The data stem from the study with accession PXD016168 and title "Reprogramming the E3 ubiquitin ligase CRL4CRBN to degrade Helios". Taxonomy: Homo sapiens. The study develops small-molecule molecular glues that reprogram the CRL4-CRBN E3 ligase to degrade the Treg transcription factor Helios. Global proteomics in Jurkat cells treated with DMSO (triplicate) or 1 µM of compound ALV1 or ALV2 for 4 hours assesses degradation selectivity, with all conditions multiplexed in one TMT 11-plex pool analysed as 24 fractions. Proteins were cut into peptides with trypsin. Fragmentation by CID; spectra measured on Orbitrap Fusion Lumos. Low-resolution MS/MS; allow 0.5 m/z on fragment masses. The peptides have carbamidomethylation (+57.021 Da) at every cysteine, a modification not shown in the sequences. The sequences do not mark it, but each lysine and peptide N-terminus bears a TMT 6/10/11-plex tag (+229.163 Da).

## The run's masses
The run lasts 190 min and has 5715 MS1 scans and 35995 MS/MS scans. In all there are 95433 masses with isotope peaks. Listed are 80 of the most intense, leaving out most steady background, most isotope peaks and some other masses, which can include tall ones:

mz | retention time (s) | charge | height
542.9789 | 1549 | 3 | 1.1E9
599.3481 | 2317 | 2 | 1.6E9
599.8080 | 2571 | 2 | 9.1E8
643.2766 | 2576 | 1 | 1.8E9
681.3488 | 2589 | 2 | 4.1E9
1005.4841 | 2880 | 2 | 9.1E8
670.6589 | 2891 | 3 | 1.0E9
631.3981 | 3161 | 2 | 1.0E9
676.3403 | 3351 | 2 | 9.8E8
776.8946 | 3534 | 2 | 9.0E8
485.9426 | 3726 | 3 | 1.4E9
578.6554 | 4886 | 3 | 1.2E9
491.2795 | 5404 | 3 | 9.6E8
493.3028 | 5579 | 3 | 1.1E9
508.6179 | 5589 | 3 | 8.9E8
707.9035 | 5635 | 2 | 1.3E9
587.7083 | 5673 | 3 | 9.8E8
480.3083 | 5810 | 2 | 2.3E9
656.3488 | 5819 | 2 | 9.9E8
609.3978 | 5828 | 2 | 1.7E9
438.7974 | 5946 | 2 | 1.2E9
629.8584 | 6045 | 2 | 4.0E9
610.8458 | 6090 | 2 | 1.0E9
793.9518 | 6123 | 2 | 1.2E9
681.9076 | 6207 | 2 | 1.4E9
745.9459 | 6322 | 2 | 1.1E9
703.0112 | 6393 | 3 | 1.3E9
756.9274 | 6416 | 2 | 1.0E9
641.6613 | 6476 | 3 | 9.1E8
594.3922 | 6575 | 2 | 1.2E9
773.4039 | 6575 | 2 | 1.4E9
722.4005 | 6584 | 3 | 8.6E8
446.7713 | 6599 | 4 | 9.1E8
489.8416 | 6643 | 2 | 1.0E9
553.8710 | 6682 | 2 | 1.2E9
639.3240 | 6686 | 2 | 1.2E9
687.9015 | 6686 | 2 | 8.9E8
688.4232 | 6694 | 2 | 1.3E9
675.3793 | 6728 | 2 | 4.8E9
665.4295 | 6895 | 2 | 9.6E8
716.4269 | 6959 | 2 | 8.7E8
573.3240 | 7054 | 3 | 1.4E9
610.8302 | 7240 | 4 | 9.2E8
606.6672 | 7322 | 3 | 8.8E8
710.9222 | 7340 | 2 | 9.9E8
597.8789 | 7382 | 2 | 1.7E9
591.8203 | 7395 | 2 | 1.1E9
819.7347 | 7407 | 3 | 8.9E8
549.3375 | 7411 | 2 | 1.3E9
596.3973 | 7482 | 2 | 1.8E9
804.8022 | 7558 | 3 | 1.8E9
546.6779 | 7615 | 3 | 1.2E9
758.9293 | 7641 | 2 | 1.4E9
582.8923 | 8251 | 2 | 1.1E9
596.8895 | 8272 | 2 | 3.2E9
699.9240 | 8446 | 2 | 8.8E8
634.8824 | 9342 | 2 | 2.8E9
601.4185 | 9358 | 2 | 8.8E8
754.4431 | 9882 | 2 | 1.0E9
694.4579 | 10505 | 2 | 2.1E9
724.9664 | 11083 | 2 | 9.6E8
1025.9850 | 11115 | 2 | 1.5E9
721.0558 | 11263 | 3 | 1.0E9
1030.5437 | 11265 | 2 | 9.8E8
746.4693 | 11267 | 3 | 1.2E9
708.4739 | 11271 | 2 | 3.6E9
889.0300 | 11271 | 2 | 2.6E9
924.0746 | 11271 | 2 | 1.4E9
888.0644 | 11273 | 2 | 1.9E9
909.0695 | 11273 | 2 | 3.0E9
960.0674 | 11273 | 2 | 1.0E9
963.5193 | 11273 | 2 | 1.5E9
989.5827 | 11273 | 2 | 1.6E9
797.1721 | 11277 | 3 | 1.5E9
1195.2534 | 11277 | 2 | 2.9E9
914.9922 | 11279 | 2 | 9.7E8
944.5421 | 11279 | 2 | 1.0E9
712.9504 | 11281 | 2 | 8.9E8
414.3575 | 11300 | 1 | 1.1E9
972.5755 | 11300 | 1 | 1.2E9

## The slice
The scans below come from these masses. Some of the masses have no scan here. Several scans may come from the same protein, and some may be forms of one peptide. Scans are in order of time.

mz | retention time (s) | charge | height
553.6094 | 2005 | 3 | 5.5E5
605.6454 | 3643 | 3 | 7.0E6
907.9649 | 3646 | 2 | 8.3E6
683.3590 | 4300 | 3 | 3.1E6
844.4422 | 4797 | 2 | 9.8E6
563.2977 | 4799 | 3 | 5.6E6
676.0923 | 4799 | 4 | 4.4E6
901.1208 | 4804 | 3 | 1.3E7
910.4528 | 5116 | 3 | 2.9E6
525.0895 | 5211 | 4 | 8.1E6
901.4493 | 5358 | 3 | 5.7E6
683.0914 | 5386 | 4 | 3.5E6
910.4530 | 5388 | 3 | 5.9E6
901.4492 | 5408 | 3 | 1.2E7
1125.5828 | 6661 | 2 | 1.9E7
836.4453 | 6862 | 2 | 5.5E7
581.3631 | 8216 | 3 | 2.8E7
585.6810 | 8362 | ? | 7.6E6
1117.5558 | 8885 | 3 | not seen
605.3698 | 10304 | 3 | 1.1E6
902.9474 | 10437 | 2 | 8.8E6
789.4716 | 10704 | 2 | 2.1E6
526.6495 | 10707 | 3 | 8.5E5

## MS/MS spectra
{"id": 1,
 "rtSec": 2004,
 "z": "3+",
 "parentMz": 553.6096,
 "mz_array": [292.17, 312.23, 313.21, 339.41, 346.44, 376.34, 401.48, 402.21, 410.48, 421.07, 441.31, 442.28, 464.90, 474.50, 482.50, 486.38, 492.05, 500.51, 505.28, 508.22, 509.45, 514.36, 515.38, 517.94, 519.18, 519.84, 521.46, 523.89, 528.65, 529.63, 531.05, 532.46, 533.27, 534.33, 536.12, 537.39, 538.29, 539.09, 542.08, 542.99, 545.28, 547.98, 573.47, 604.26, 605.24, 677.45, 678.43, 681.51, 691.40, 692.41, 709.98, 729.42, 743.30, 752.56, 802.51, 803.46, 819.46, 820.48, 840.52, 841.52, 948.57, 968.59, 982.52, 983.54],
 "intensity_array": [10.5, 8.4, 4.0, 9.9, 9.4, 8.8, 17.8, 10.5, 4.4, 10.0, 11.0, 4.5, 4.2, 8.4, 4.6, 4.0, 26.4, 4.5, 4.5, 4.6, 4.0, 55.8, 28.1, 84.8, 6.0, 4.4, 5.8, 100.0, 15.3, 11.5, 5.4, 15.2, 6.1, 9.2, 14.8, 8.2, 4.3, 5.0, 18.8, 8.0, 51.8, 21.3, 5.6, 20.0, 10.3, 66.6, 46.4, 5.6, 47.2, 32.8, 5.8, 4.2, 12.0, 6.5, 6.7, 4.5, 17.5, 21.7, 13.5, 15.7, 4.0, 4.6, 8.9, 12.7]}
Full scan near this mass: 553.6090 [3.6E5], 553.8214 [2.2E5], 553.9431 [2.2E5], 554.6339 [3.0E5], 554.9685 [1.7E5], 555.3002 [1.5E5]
Suggested sequence: GNIYYQSYEHR (confidence 99%)
Fragment annotation:
312.23: y2
441.31: y3
604.26: y4
691.40: y5
346.44: y5^2+
819.46: y6
410.48: y6^2+
982.52: y7
492.05: y7^2+
573.47: y8^2+
514.36: b3
677.45: b4
339.41: b4^2+
840.52: b5
421.07: b5^2+
968.59: b6
528.65: b7^2+
486.38: a3
547.98: prec-18^3+
442.28: y3 13C
605.24: y4 13C

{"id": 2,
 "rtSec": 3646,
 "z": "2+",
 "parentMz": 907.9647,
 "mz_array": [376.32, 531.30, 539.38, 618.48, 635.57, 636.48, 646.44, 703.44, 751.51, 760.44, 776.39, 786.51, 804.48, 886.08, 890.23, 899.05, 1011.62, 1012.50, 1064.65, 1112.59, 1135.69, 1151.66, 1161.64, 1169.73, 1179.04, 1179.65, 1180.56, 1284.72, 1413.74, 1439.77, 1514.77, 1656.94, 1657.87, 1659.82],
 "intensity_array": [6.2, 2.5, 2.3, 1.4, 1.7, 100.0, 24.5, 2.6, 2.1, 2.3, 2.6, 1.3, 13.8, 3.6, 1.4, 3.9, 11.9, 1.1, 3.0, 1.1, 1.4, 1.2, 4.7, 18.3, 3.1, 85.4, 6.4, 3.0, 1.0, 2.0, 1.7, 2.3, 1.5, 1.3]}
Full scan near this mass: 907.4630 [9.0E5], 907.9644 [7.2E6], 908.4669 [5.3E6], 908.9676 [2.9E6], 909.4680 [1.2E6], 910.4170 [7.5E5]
Suggested sequence: ATEDGTPYDPYK (confidence 99%)
Fragment annotation:
376.32: y1
539.38: y2
636.48: y3
751.51: y4
1011.62: y6
1169.73: y8
1284.72: y9
1413.74: y10
1514.77: y11
531.30: b3
646.44: b4
703.44: b5
804.48: b6
1064.65: b8
1179.65: b9
1439.77: b11
786.51: b6-18
1161.64: b9-18
776.39: a6
899.05: prec-18^2+
1012.50: y6 13C
1180.56: b9 13C

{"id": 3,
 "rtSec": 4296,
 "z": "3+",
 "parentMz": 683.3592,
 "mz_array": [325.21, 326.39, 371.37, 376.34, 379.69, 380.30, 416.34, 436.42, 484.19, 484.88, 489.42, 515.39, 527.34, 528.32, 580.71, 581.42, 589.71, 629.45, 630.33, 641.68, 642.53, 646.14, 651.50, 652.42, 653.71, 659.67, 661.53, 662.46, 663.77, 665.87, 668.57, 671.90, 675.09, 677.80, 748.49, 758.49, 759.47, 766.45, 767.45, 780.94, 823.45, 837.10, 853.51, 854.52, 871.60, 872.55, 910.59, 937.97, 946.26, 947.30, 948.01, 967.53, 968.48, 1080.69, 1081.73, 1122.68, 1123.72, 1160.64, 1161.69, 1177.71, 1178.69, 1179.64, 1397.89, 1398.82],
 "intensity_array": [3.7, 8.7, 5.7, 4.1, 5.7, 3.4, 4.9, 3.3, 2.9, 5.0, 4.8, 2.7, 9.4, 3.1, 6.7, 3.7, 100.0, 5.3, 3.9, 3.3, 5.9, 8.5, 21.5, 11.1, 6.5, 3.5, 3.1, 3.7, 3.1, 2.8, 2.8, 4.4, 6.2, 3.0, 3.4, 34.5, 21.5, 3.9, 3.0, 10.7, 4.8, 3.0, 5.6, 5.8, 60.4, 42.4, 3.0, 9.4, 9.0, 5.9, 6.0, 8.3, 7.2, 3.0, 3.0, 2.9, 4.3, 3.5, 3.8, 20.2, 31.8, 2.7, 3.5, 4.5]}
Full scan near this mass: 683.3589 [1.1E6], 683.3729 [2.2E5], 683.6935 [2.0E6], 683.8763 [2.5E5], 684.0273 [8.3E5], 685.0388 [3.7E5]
Suggested sequence: ADVNEIPLNSDPEIHR (confidence 99%)
Fragment annotation:
651.50: y5
326.39: y5^2+
766.45: y6
967.53: y8
1080.69: y9
1177.71: y10
646.14: y11^2+
416.34: b2
515.39: b3
629.45: b4
758.49: b5
871.60: b6
1081.73: b8
1397.89: b11
937.97: b15^2+
1160.64: y10-17
854.52: b6-17
589.71: y10^2+ or b9-18^2+
652.42: y5 13C
759.47: b5 13C
872.55: b6 13C

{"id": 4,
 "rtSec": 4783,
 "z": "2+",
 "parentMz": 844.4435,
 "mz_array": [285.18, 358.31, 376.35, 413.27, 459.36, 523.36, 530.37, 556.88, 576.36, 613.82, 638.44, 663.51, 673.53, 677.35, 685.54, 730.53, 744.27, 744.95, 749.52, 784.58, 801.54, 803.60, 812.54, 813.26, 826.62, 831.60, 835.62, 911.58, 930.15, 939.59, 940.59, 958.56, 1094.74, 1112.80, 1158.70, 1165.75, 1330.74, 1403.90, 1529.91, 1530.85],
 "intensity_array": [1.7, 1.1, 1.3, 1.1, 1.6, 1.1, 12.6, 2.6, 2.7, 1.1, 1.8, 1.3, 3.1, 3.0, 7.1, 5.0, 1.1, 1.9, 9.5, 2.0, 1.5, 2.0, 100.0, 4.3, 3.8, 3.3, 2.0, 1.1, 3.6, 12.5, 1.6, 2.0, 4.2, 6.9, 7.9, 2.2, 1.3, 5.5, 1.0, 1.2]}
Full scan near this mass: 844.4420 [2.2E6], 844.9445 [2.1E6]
Suggested sequence: QGDFYVPEM(+15.99)K (confidence 99%)
Fragment annotation:
376.35: y1
523.36: y2
749.52: y4
1158.70: y7
530.37: b3
677.35: b4
939.59: b6
1165.75: b8
831.60: y5-17
812.54: a5
835.62: prec-18^2+
940.59: b6 13C

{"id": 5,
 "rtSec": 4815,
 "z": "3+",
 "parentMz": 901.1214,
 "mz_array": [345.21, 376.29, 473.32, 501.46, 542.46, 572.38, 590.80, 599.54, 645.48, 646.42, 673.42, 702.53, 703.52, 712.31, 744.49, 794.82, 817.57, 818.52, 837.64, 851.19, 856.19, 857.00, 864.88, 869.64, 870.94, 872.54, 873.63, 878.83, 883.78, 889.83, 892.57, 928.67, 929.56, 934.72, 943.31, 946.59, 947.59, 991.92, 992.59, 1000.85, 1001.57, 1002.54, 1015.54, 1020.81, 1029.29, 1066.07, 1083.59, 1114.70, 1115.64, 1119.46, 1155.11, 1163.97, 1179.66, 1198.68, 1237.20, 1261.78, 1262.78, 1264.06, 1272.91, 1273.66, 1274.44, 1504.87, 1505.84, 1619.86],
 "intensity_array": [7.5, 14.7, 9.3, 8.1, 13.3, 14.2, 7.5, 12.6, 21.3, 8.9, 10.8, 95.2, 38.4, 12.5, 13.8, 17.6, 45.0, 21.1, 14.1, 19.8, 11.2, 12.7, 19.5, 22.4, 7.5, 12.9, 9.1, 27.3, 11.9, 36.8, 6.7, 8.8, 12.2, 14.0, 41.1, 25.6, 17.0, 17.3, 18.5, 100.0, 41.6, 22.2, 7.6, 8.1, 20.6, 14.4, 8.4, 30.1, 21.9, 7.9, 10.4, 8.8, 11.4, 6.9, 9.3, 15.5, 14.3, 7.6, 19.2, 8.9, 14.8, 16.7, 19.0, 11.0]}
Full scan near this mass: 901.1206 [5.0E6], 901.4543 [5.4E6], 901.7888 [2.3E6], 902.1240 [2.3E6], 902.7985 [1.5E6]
Suggested sequence: DQVTAQEIFQDNHEDGPTAK (confidence 99%)
Fragment annotation:
376.29: y1
645.48: y4
702.53: y5
817.57: y6
946.59: y7
1083.59: y8
542.46: y8^2+
599.54: y9^2+
794.82: y12^2+
851.19: y13^2+
345.21: b1
473.32: b2
572.38: b3
673.42: b4
744.49: b5
872.54: b6
1001.57: b7
501.46: b7^2+
1114.70: b8
1261.78: b9
1504.87: b11
878.83: b13^2+
943.31: b14^2+
1000.85: b15^2+
1029.29: b16^2+
1163.97: b19^2+
928.67: y7-18
929.56: y7-17
869.64: b13-18^2+
646.42: y4 13C
703.52: y5 13C
818.52: y6 13C
873.63: b6 13C
947.59: y7 13C
1002.54: b7 13C
1115.64: b8 13C
1262.78: b9 13C
1505.84: b11 13C

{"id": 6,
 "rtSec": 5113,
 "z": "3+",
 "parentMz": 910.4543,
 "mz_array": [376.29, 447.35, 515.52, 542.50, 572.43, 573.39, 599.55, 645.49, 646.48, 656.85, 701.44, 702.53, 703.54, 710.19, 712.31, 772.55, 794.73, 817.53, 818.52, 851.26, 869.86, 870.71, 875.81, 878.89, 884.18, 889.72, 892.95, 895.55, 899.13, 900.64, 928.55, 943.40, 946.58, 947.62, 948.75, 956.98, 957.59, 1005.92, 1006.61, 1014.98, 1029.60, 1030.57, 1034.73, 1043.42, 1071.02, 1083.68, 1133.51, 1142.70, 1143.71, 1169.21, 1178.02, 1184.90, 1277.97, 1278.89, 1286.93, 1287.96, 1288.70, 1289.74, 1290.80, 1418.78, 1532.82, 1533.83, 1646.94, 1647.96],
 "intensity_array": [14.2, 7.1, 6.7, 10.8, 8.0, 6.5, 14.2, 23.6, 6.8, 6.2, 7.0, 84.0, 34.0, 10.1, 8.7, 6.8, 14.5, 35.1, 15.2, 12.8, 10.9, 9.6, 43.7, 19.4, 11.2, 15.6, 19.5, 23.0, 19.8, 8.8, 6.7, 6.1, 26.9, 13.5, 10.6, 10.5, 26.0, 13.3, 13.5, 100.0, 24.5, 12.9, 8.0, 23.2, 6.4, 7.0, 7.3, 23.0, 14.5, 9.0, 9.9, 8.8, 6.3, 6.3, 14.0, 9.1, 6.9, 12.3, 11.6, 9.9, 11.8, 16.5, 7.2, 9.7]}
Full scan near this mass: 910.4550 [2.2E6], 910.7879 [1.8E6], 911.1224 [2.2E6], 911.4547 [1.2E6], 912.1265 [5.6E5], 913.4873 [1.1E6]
Compared with scan 5, the neutral mass is about 28.00 Da heavier. Recurring here: that scan's y5, y6, y7, y8, y8^2+, y9^2+, y12^2+ and y13^2+. Moved by the same mass, divided by the ion's charge: scan 5's b4 to 701.44, b5 to 772.55, b6 to 900.64, b7 to 1029.60, b7^2+ to 515.52.
Suggested sequence: DQVT(+27.99)AQEIFQDNHEDGPTAK (confidence 90%)
Fragment annotation:
376.29: y1
447.35: y2
645.49: y4
702.53: y5
817.53: y6
946.58: y7
1083.68: y8
542.50: y8^2+
599.55: y9^2+
656.85: y10^2+
794.73: y12^2+
851.26: y13^2+
572.43: b3
701.44: b4
772.55: b5
900.64: b6
1029.60: b7
515.52: b7^2+
1142.70: b8
1289.74: b9
1532.82: b11
1646.94: b12
956.98: b14^2+
1043.42: b16^2+
1178.02: b19^2+
928.55: y7-18
646.48: y4 13C
703.54: y5 13C
818.52: y6 13C
947.62: y7 13C
1030.57: b7 13C
1143.71: b8 13C
1290.80: b9 13C

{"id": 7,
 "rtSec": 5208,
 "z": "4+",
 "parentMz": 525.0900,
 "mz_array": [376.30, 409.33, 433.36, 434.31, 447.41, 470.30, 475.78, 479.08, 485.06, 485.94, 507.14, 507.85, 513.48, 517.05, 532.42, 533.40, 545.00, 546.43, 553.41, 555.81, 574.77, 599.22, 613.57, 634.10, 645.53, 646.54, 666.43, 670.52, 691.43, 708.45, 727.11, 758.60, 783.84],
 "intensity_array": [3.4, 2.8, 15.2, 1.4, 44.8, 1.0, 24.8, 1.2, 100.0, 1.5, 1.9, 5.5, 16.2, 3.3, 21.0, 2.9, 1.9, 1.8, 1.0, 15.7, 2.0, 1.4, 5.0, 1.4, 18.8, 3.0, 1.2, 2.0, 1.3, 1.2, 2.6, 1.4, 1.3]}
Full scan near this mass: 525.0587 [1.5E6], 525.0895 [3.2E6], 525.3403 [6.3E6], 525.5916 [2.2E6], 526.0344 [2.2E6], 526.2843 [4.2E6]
Suggested sequence: KVTTTVHNIIVGK (confidence 99%)
Fragment annotation:
376.30: y1
433.36: y2
532.42: y3
645.53: y4
613.57: b7^2+
447.41: b8^3+
727.11: b9^2+
485.06: b9^3+
555.81: b11^3+
434.31: y2 13C
533.40: y3 13C
646.54: y4 13C

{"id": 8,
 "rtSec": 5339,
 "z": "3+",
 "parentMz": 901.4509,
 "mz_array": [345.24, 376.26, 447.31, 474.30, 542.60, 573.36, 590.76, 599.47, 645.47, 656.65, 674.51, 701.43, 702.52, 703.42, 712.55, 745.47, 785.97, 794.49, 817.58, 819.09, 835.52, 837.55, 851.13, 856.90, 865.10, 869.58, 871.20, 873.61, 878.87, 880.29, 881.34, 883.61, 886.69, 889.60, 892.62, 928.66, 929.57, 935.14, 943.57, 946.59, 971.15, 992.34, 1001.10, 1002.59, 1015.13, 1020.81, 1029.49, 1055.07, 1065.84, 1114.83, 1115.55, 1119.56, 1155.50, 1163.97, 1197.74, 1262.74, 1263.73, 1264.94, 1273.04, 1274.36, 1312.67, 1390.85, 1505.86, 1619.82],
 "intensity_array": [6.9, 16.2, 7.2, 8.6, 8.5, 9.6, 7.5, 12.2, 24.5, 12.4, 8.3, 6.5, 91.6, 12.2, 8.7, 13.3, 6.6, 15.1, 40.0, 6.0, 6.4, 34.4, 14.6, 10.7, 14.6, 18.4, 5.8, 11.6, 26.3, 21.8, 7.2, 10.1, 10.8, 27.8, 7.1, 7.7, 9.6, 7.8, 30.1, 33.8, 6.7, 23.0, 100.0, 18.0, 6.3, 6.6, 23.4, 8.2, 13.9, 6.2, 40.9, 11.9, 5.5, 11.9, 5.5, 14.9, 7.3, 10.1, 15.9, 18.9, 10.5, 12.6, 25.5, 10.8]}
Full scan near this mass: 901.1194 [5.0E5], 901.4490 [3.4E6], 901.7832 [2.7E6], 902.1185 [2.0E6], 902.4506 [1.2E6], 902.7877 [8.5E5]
Against scan 5, this peptide measures about 0.99 Da heavier. Recurring here: that scan's y4, y5, y6, y7, y8^2+, y9^2+, y12^2+ and y13^2+.
Suggested sequence: DQ(+0.98)VTAQEIFQDNHEDGPTAK (confidence 98%)
Fragment annotation:
376.26: y1
447.31: y2
645.47: y4
702.52: y5
817.58: y6
946.59: y7
542.60: y8^2+
1197.74: y9
599.47: y9^2+
1312.67: y10
794.49: y12^2+
851.13: y13^2+
1015.13: y16^2+
1065.84: y17^2+
345.24: b1
474.30: b2
573.36: b3
674.51: b4
745.47: b5
873.61: b6
1002.59: b7
1262.74: b9
1390.85: b10
1505.86: b11
1619.82: b12
878.87: b13^2+
943.57: b14^2+
1001.10: b15^2+
1029.49: b16^2+
1163.97: b19^2+
928.66: y7-18
929.57: y7-17
1119.56: b18-18^2+
1115.55: y18^2+ or b8
703.42: y5 13C
1263.73: b9 13C

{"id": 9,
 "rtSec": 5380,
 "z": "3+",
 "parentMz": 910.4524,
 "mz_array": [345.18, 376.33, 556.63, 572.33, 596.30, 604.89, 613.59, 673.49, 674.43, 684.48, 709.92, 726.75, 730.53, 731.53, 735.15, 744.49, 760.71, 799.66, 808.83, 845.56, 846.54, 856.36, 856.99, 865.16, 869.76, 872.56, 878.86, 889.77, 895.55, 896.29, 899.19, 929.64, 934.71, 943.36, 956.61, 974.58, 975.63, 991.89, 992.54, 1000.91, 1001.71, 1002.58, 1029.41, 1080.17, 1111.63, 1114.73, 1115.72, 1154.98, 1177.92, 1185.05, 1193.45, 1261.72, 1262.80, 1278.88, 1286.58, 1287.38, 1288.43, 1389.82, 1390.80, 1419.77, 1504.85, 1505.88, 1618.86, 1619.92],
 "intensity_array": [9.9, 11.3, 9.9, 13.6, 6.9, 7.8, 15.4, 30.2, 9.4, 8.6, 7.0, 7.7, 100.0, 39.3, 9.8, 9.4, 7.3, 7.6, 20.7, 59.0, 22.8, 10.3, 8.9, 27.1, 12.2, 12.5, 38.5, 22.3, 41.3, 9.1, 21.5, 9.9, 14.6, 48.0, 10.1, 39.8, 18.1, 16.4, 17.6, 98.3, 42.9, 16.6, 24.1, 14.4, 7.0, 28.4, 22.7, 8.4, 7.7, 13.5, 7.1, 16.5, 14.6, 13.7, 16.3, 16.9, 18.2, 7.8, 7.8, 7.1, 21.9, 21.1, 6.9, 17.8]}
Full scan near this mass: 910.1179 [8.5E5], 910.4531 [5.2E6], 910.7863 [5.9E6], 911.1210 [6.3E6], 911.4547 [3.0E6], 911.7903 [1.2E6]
The same precursor as scan 6, but 4 min later. A modification may sit on another residue here, which would move the fragments between the two sites. The peaks in common include that scan's b3, b19^2+ and y1.
Suggested sequence: DQVTAQEIFQDNHEDGPT(+27.99)AK (confidence 85%)
Fragment annotation:
376.33: y1
730.53: y5
845.56: y6
974.58: y7
1111.63: y8
556.63: y8^2+
613.59: y9^2+
735.15: y11^2+
808.83: y12^2+
865.16: y13^2+
929.64: y14^2+
1193.45: y19^2+
345.18: b1
572.33: b3
744.49: b5
872.56: b6
1114.73: b8
1261.72: b9
1389.82: b10
1504.85: b11
1618.86: b12
878.86: b13^2+
943.36: b14^2+
1000.91: b15^2+
1177.92: b19^2+
956.61: y7-18
799.66: y12-18^2+
869.76: b13-18^2+
673.49: y4 or b4
1029.41: y16^2+ or b16^2+
731.53: y5 13C
846.54: y6 13C
975.63: y7 13C
1115.72: b8 13C
1262.80: b9 13C
1390.80: b10 13C
1505.88: b11 13C

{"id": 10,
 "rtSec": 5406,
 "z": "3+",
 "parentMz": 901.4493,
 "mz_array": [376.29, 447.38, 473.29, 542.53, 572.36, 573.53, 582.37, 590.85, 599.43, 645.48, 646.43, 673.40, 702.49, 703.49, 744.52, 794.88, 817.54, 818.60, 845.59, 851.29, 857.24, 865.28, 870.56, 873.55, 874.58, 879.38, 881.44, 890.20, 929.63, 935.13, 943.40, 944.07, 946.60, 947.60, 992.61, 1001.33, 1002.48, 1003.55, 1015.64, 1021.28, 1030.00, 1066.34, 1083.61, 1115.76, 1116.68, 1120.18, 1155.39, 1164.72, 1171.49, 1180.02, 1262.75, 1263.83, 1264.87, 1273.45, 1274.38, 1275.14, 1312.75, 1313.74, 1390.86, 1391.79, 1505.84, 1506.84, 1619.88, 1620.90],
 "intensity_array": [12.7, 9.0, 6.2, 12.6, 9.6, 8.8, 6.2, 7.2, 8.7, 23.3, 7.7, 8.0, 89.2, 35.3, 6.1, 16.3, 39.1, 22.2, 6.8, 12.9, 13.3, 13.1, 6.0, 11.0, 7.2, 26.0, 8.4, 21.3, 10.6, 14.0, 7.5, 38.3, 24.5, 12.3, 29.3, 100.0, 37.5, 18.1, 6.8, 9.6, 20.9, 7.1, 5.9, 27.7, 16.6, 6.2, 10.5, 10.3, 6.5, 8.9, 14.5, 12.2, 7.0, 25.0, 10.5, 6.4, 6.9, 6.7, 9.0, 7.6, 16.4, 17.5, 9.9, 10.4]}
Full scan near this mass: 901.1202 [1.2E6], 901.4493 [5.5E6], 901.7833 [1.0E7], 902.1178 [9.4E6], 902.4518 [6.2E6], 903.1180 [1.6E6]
The same precursor as scan 8. A modification may sit on another residue here, which would move the fragments between the two sites. The peaks in common include scan 8's y6, y7, y8^2+, y9^2+, y10, y12^2+, y13^2+ and y17^2+.
Suggested sequence: DQVTAQ(+0.98)EIFQDNHEDGPTAK (confidence 95%)
Fragment annotation:
376.29: y1
447.38: y2
645.48: y4
702.49: y5
817.54: y6
946.60: y7
1083.61: y8
542.53: y8^2+
599.43: y9^2+
1312.75: y10
794.88: y12^2+
851.29: y13^2+
1015.64: y16^2+
1066.34: y17^2+
1180.02: y19^2+
473.29: b2
572.36: b3
673.40: b4
744.52: b5
873.55: b6
1262.75: b9
1390.86: b10
1505.84: b11
1619.88: b12
879.38: b13^2+
943.40: b14^2+
1001.33: b15^2+
929.63: y7-17
845.59: a6
1115.76: y18^2+ or b8
646.43: y4 13C
703.49: y5 13C
818.60: y6 13C
874.58: b6 13C
947.60: y7 13C
1263.83: b9 13C
1313.74: y10 13C
1391.79: b10 13C
1506.84: b11 13C
1620.90: b12 13C

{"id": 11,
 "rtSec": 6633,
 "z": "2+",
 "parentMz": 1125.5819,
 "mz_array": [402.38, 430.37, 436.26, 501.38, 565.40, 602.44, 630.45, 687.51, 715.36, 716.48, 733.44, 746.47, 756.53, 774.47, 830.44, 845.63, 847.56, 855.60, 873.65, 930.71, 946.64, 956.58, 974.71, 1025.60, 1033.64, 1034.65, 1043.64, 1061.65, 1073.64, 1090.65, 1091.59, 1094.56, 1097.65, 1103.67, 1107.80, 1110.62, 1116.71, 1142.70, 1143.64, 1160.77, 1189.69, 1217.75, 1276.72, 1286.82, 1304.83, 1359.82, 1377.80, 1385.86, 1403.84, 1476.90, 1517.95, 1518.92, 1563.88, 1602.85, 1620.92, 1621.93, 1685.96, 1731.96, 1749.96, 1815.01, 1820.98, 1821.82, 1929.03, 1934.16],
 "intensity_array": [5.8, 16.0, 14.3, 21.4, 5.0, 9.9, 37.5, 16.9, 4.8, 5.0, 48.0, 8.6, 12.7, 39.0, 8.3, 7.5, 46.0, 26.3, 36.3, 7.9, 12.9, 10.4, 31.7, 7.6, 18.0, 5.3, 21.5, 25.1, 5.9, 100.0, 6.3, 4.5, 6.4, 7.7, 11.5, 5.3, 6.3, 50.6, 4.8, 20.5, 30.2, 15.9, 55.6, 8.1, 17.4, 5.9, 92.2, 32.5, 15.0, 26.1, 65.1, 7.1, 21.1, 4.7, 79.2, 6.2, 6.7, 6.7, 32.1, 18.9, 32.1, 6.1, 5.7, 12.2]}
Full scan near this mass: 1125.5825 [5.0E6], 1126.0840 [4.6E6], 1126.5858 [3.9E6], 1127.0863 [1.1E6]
Suggested sequence: SLAEGSVTSVGSVNPAENFR (confidence 99%)
Fragment annotation:
436.26: y3
565.40: y4
733.44: y6
847.56: y7
1033.64: y9
1090.65: y10
1189.69: y11
1276.72: y12
1377.80: y13
1476.90: y14
1563.88: y15
1620.92: y16
1749.96: y17
1820.98: y18
1934.16: y19
430.37: b2
501.38: b3
630.45: b4
687.51: b5
774.47: b6
873.65: b7
974.71: b8
1061.65: b9
1160.77: b10
1217.75: b11
1304.83: b12
1403.84: b13
1517.95: b14
1685.96: b16
1815.01: b17
1929.03: b18
715.36: y6-18
716.48: y6-17
830.44: y7-17
1073.64: y10-17
1359.82: y13-18
1602.85: y16-18
1731.96: y17-18
756.53: b6-18
855.60: b7-18
956.58: b8-18
1043.64: b9-18
1142.70: b10-18
1286.82: b12-18
1385.86: b13-18
402.38: a2
602.44: a4
746.47: a6
845.63: a7
946.64: y8 or a8
1116.71: prec-18^2+
1034.65: y9 13C
1091.59: y10 13C
1143.64: b10-18 13C
1518.92: b14 13C
1621.93: y16 13C
1821.82: y18 13C

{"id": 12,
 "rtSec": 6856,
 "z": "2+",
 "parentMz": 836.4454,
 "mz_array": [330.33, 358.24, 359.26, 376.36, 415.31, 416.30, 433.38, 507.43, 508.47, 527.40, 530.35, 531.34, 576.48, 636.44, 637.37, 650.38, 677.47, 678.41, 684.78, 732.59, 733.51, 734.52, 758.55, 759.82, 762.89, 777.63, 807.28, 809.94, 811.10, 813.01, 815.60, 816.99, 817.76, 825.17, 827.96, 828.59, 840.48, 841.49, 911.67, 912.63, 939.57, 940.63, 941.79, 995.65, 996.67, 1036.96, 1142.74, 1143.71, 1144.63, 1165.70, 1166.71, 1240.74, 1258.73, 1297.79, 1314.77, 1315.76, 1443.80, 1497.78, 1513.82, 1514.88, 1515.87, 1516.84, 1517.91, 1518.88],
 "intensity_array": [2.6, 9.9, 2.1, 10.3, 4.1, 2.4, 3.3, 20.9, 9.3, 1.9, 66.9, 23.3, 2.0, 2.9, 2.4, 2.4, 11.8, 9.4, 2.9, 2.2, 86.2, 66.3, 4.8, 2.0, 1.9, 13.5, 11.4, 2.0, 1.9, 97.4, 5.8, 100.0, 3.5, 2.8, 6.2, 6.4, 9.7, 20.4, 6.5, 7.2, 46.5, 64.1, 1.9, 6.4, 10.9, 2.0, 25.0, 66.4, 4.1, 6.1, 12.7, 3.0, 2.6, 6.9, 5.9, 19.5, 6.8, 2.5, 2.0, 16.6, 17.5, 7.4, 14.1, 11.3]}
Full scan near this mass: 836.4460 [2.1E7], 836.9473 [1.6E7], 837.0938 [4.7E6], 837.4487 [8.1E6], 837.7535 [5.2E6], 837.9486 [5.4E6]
Against scan 4, the neutral mass is about 16.00 Da lighter. Shared peaks include scan 4's b3, b4, b6, b8 and y1. Moved by the same mass: scan 4's y2 to 507.43, y4 to 733.51, y7 to 1142.74.
Suggested sequence: QGDFYVPEMK (confidence 99%)
Fragment annotation:
376.36: y1
507.43: y2
636.44: y3
733.51: y4
995.65: y6
1142.74: y7
1314.77: y9
358.24: b1
415.31: b2
530.35: b3
677.47: b4
840.48: b5
939.57: b6
1165.70: b8
815.60: y5-17
1240.74: y8-17
1297.79: y9-17
330.33: a1
508.47: y2 13C
531.34: b3 13C

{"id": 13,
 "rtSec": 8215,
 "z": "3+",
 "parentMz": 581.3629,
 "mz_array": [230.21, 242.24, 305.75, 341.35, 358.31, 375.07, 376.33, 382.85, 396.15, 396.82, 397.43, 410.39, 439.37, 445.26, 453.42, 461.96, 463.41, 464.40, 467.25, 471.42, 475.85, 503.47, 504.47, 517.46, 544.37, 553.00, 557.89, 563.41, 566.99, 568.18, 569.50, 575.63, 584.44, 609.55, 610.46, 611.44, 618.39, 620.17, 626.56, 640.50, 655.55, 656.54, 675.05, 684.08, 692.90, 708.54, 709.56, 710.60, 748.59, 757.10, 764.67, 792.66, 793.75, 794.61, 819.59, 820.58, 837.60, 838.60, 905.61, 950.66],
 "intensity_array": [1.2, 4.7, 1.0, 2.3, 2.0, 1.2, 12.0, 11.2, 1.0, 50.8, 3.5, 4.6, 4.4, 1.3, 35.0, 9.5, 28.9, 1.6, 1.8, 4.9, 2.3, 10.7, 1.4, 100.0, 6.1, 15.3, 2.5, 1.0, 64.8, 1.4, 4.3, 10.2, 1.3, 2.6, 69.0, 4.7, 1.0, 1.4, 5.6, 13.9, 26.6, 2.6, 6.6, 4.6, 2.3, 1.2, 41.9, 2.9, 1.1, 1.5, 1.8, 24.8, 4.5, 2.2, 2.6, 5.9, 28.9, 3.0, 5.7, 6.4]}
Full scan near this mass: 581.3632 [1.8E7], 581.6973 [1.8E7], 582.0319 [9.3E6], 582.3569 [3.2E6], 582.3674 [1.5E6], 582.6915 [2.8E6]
Suggested sequence: QLIAHLQVFSK (confidence 99%)
Fragment annotation:
376.33: y1
463.41: y2
610.46: y3
709.56: y4
837.60: y5
950.66: y6
475.85: y6^2+
544.37: y7^2+
471.42: b2
655.55: b4
792.66: b5
396.82: b5^2+
905.61: b6
517.46: b7^2+
566.99: b8^2+
640.50: b9^2+
819.59: y5-18
820.58: y5-17
410.39: y5-18^2+
675.05: b10-18^2+
453.42: b6^2+ or b2-18
575.63: prec-18^3+
464.40: y2 13C
611.44: y3 13C
656.54: b4 13C
710.60: y4 13C
793.75: b5 13C
838.60: y5 13C

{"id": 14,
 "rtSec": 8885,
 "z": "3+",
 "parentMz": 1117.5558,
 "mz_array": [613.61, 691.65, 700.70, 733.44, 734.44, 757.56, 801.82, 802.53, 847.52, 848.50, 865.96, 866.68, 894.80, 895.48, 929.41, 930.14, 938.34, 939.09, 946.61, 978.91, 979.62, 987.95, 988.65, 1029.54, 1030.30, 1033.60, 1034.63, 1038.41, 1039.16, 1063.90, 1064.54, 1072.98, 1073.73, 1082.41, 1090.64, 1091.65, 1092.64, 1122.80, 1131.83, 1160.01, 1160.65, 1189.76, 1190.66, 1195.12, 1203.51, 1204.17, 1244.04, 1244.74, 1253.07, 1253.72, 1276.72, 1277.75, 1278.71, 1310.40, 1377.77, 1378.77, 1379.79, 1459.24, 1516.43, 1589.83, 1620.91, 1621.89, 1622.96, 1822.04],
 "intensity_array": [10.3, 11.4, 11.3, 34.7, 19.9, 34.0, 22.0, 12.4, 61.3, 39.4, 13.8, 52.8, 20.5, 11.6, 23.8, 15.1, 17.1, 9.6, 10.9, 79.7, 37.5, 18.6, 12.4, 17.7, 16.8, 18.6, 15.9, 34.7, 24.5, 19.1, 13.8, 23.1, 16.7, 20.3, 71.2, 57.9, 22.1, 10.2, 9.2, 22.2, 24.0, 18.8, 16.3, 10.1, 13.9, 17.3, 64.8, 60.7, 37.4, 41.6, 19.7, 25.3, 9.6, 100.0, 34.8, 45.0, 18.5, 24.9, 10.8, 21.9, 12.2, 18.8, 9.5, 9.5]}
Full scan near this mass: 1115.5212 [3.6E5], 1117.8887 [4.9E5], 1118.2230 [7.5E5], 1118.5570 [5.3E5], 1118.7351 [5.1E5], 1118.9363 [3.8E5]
Against scan 11, the neutral mass is about 1100.50 Da heavier. Shared peaks include that scan's y6, y7, y9, y10, y11, y12, y13 and y16.
Suggested sequence: TEQGGAHFSVSSLAEGSVTSVGSVNPAENFR (confidence 90%)
Fragment annotation:
733.44: y6
847.52: y7
946.61: y8
1033.60: y9
1090.64: y10
1189.76: y11
1276.72: y12
1377.77: y13
1620.91: y16
865.96: b15^2+
894.80: b16^2+
938.34: b17^2+
987.95: b18^2+
1038.41: b19^2+
1160.01: b22^2+
1203.51: b23^2+
1253.07: b24^2+
734.44: y6 13C
848.50: y7 13C
1091.65: y10 13C
1190.66: y11 13C

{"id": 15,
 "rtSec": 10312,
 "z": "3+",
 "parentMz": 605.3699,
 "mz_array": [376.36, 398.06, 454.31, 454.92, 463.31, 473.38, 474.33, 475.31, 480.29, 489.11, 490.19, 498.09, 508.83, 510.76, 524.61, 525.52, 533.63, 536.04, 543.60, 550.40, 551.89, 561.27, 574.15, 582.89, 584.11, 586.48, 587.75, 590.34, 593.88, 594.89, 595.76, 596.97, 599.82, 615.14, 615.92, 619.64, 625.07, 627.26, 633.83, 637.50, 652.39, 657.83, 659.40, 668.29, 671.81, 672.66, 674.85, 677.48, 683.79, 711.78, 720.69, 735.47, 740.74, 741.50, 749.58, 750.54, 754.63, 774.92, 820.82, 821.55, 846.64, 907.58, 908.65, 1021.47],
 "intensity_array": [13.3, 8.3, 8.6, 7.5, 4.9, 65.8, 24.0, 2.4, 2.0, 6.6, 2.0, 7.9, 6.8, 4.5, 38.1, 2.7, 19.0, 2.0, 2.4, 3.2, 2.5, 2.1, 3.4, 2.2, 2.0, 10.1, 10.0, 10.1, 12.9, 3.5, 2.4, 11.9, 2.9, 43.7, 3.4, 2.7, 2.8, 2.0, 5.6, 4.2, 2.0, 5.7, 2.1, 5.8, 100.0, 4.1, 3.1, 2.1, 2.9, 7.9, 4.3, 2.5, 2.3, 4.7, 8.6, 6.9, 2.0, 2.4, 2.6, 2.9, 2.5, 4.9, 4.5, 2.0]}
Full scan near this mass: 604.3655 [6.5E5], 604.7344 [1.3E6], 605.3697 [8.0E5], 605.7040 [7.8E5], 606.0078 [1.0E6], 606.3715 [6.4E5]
Suggested sequence: NISHLISAYLPK (confidence 99%)
Fragment annotation:
376.36: y1
473.38: y2
586.48: y3
749.58: y4
398.06: b5^2+
533.63: b8^2+
615.14: b9^2+
671.81: b10^2+
524.61: b8-18^2+
454.31: y6^2+ or b6^2+
474.33: y2 13C

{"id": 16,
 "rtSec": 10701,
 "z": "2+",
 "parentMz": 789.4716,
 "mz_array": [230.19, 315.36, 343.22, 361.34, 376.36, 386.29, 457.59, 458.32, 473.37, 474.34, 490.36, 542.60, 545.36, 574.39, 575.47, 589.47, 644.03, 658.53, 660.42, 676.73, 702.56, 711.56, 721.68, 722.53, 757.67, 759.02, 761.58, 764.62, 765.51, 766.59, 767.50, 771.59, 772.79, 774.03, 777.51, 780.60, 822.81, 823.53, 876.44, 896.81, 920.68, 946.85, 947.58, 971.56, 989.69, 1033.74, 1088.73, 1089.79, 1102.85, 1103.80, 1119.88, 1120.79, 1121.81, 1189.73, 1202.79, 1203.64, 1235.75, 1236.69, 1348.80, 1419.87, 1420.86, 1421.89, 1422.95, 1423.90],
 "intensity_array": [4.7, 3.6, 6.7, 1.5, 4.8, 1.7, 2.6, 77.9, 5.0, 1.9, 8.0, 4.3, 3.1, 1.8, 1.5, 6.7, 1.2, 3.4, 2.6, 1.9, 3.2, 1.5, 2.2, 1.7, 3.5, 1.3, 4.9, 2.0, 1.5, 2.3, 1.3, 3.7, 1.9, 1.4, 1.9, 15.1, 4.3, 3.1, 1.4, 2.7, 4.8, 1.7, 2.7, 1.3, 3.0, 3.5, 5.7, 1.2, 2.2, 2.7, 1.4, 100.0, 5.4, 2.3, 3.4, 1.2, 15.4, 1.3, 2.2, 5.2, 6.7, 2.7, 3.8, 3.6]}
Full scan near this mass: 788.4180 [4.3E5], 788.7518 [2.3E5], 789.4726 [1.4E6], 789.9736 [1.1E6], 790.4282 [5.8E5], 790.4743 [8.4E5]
Suggested sequence: LN(+0.98)SLMSLVNK (confidence 98%)
Fragment annotation:
376.36: y1
490.36: y2
589.47: y3
702.56: y4
920.68: y6
1033.74: y7
1120.79: y8
1235.75: y9
343.22: b1
458.32: b2
545.36: b3
658.53: b4
989.69: b7
1088.73: b8
1202.79: b9
473.37: y2-17
1102.85: y8-18
1103.80: y8-17
315.36: a1
761.58: a5
780.60: prec-18^2+
474.34: y2-17 13C
1089.79: b8 13C
1121.81: y8 13C
1203.64: b9 13C
1236.69: y9 13C

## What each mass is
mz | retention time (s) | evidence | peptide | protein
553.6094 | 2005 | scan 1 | GNIYYQSYEHR | BCLAF3
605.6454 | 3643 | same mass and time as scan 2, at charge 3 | ATEDGTPYDPYK | OSBP
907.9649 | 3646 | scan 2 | ATEDGTPYDPYK | OSBP
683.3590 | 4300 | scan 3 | ADVNEIPLNSDPEIHR | BCLAF3
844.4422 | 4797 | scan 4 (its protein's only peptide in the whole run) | QGDFYVPEM(+15.99)K | TEX264 (rests on one peptide)
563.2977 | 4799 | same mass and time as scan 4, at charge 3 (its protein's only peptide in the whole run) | QGDFYVPEM(+15.99)K | TEX264 (rests on one peptide)
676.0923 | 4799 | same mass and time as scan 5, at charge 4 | DQVTAQEIFQDNHEDGPTAK | XRCC5
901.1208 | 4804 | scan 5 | DQVTAQEIFQDNHEDGPTAK | XRCC5
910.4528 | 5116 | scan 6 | DQVT(+27.99)AQEIFQDNHEDGPTAK | XRCC5
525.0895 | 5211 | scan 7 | KVTTTVHNIIVGK | OSBP
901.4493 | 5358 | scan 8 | DQ(+0.98)VTAQEIFQDNHEDGPTAK | XRCC5
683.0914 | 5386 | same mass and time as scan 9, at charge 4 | DQVTAQEIFQDNHEDGPT(+27.99)AK | XRCC5
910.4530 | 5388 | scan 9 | DQVTAQEIFQDNHEDGPT(+27.99)AK | XRCC5
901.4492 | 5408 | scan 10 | DQVTAQ(+0.98)EIFQDNHEDGPTAK | XRCC5
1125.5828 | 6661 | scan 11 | SLAEGSVTSVGSVNPAENFR | XRCC5
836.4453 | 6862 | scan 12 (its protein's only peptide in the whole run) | QGDFYVPEMK | TEX264 (rests on one peptide)
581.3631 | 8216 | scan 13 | QLIAHLQVFSK | UTP20
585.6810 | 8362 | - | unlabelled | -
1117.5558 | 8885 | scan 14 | TEQGGAHFSVSSLAEGSVTSVGSVNPAENFR | XRCC5
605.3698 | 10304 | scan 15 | NISHLISAYLPK | UTP20
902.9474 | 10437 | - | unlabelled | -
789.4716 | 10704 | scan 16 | LN(+0.98)SLMSLVNK | PSMD12
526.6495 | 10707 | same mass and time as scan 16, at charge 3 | LN(+0.98)SLMSLVNK | PSMD12

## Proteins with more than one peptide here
- Scans 1 and 3: 2 peptides of BCLAF1 and THRAP3 family member 3 (BCLAF3, A2AJT9). These scans cover residues 67-77 and 507-522 of its 711 residues.
- Scans 2 and 7: 2 peptides of Oxysterol-binding protein 1 (OSBP, P22059). These scans cover residues 577-589 and 757-768 of its 807 residues.
- Scans 5, 6, 8, 9, 10, 11 and 14: 3 peptides of X-ray repair cross-complementing protein 5 (XRCC5, P13010). These scans cover residues 546-565 and 569-599 of its 732 residues.
- Scans 13 and 15: 2 peptides of Small subunit processome component 20 homolog (UTP20, O75691). These scans cover residues 914-924 and 1107-1118 of its 2785 residues.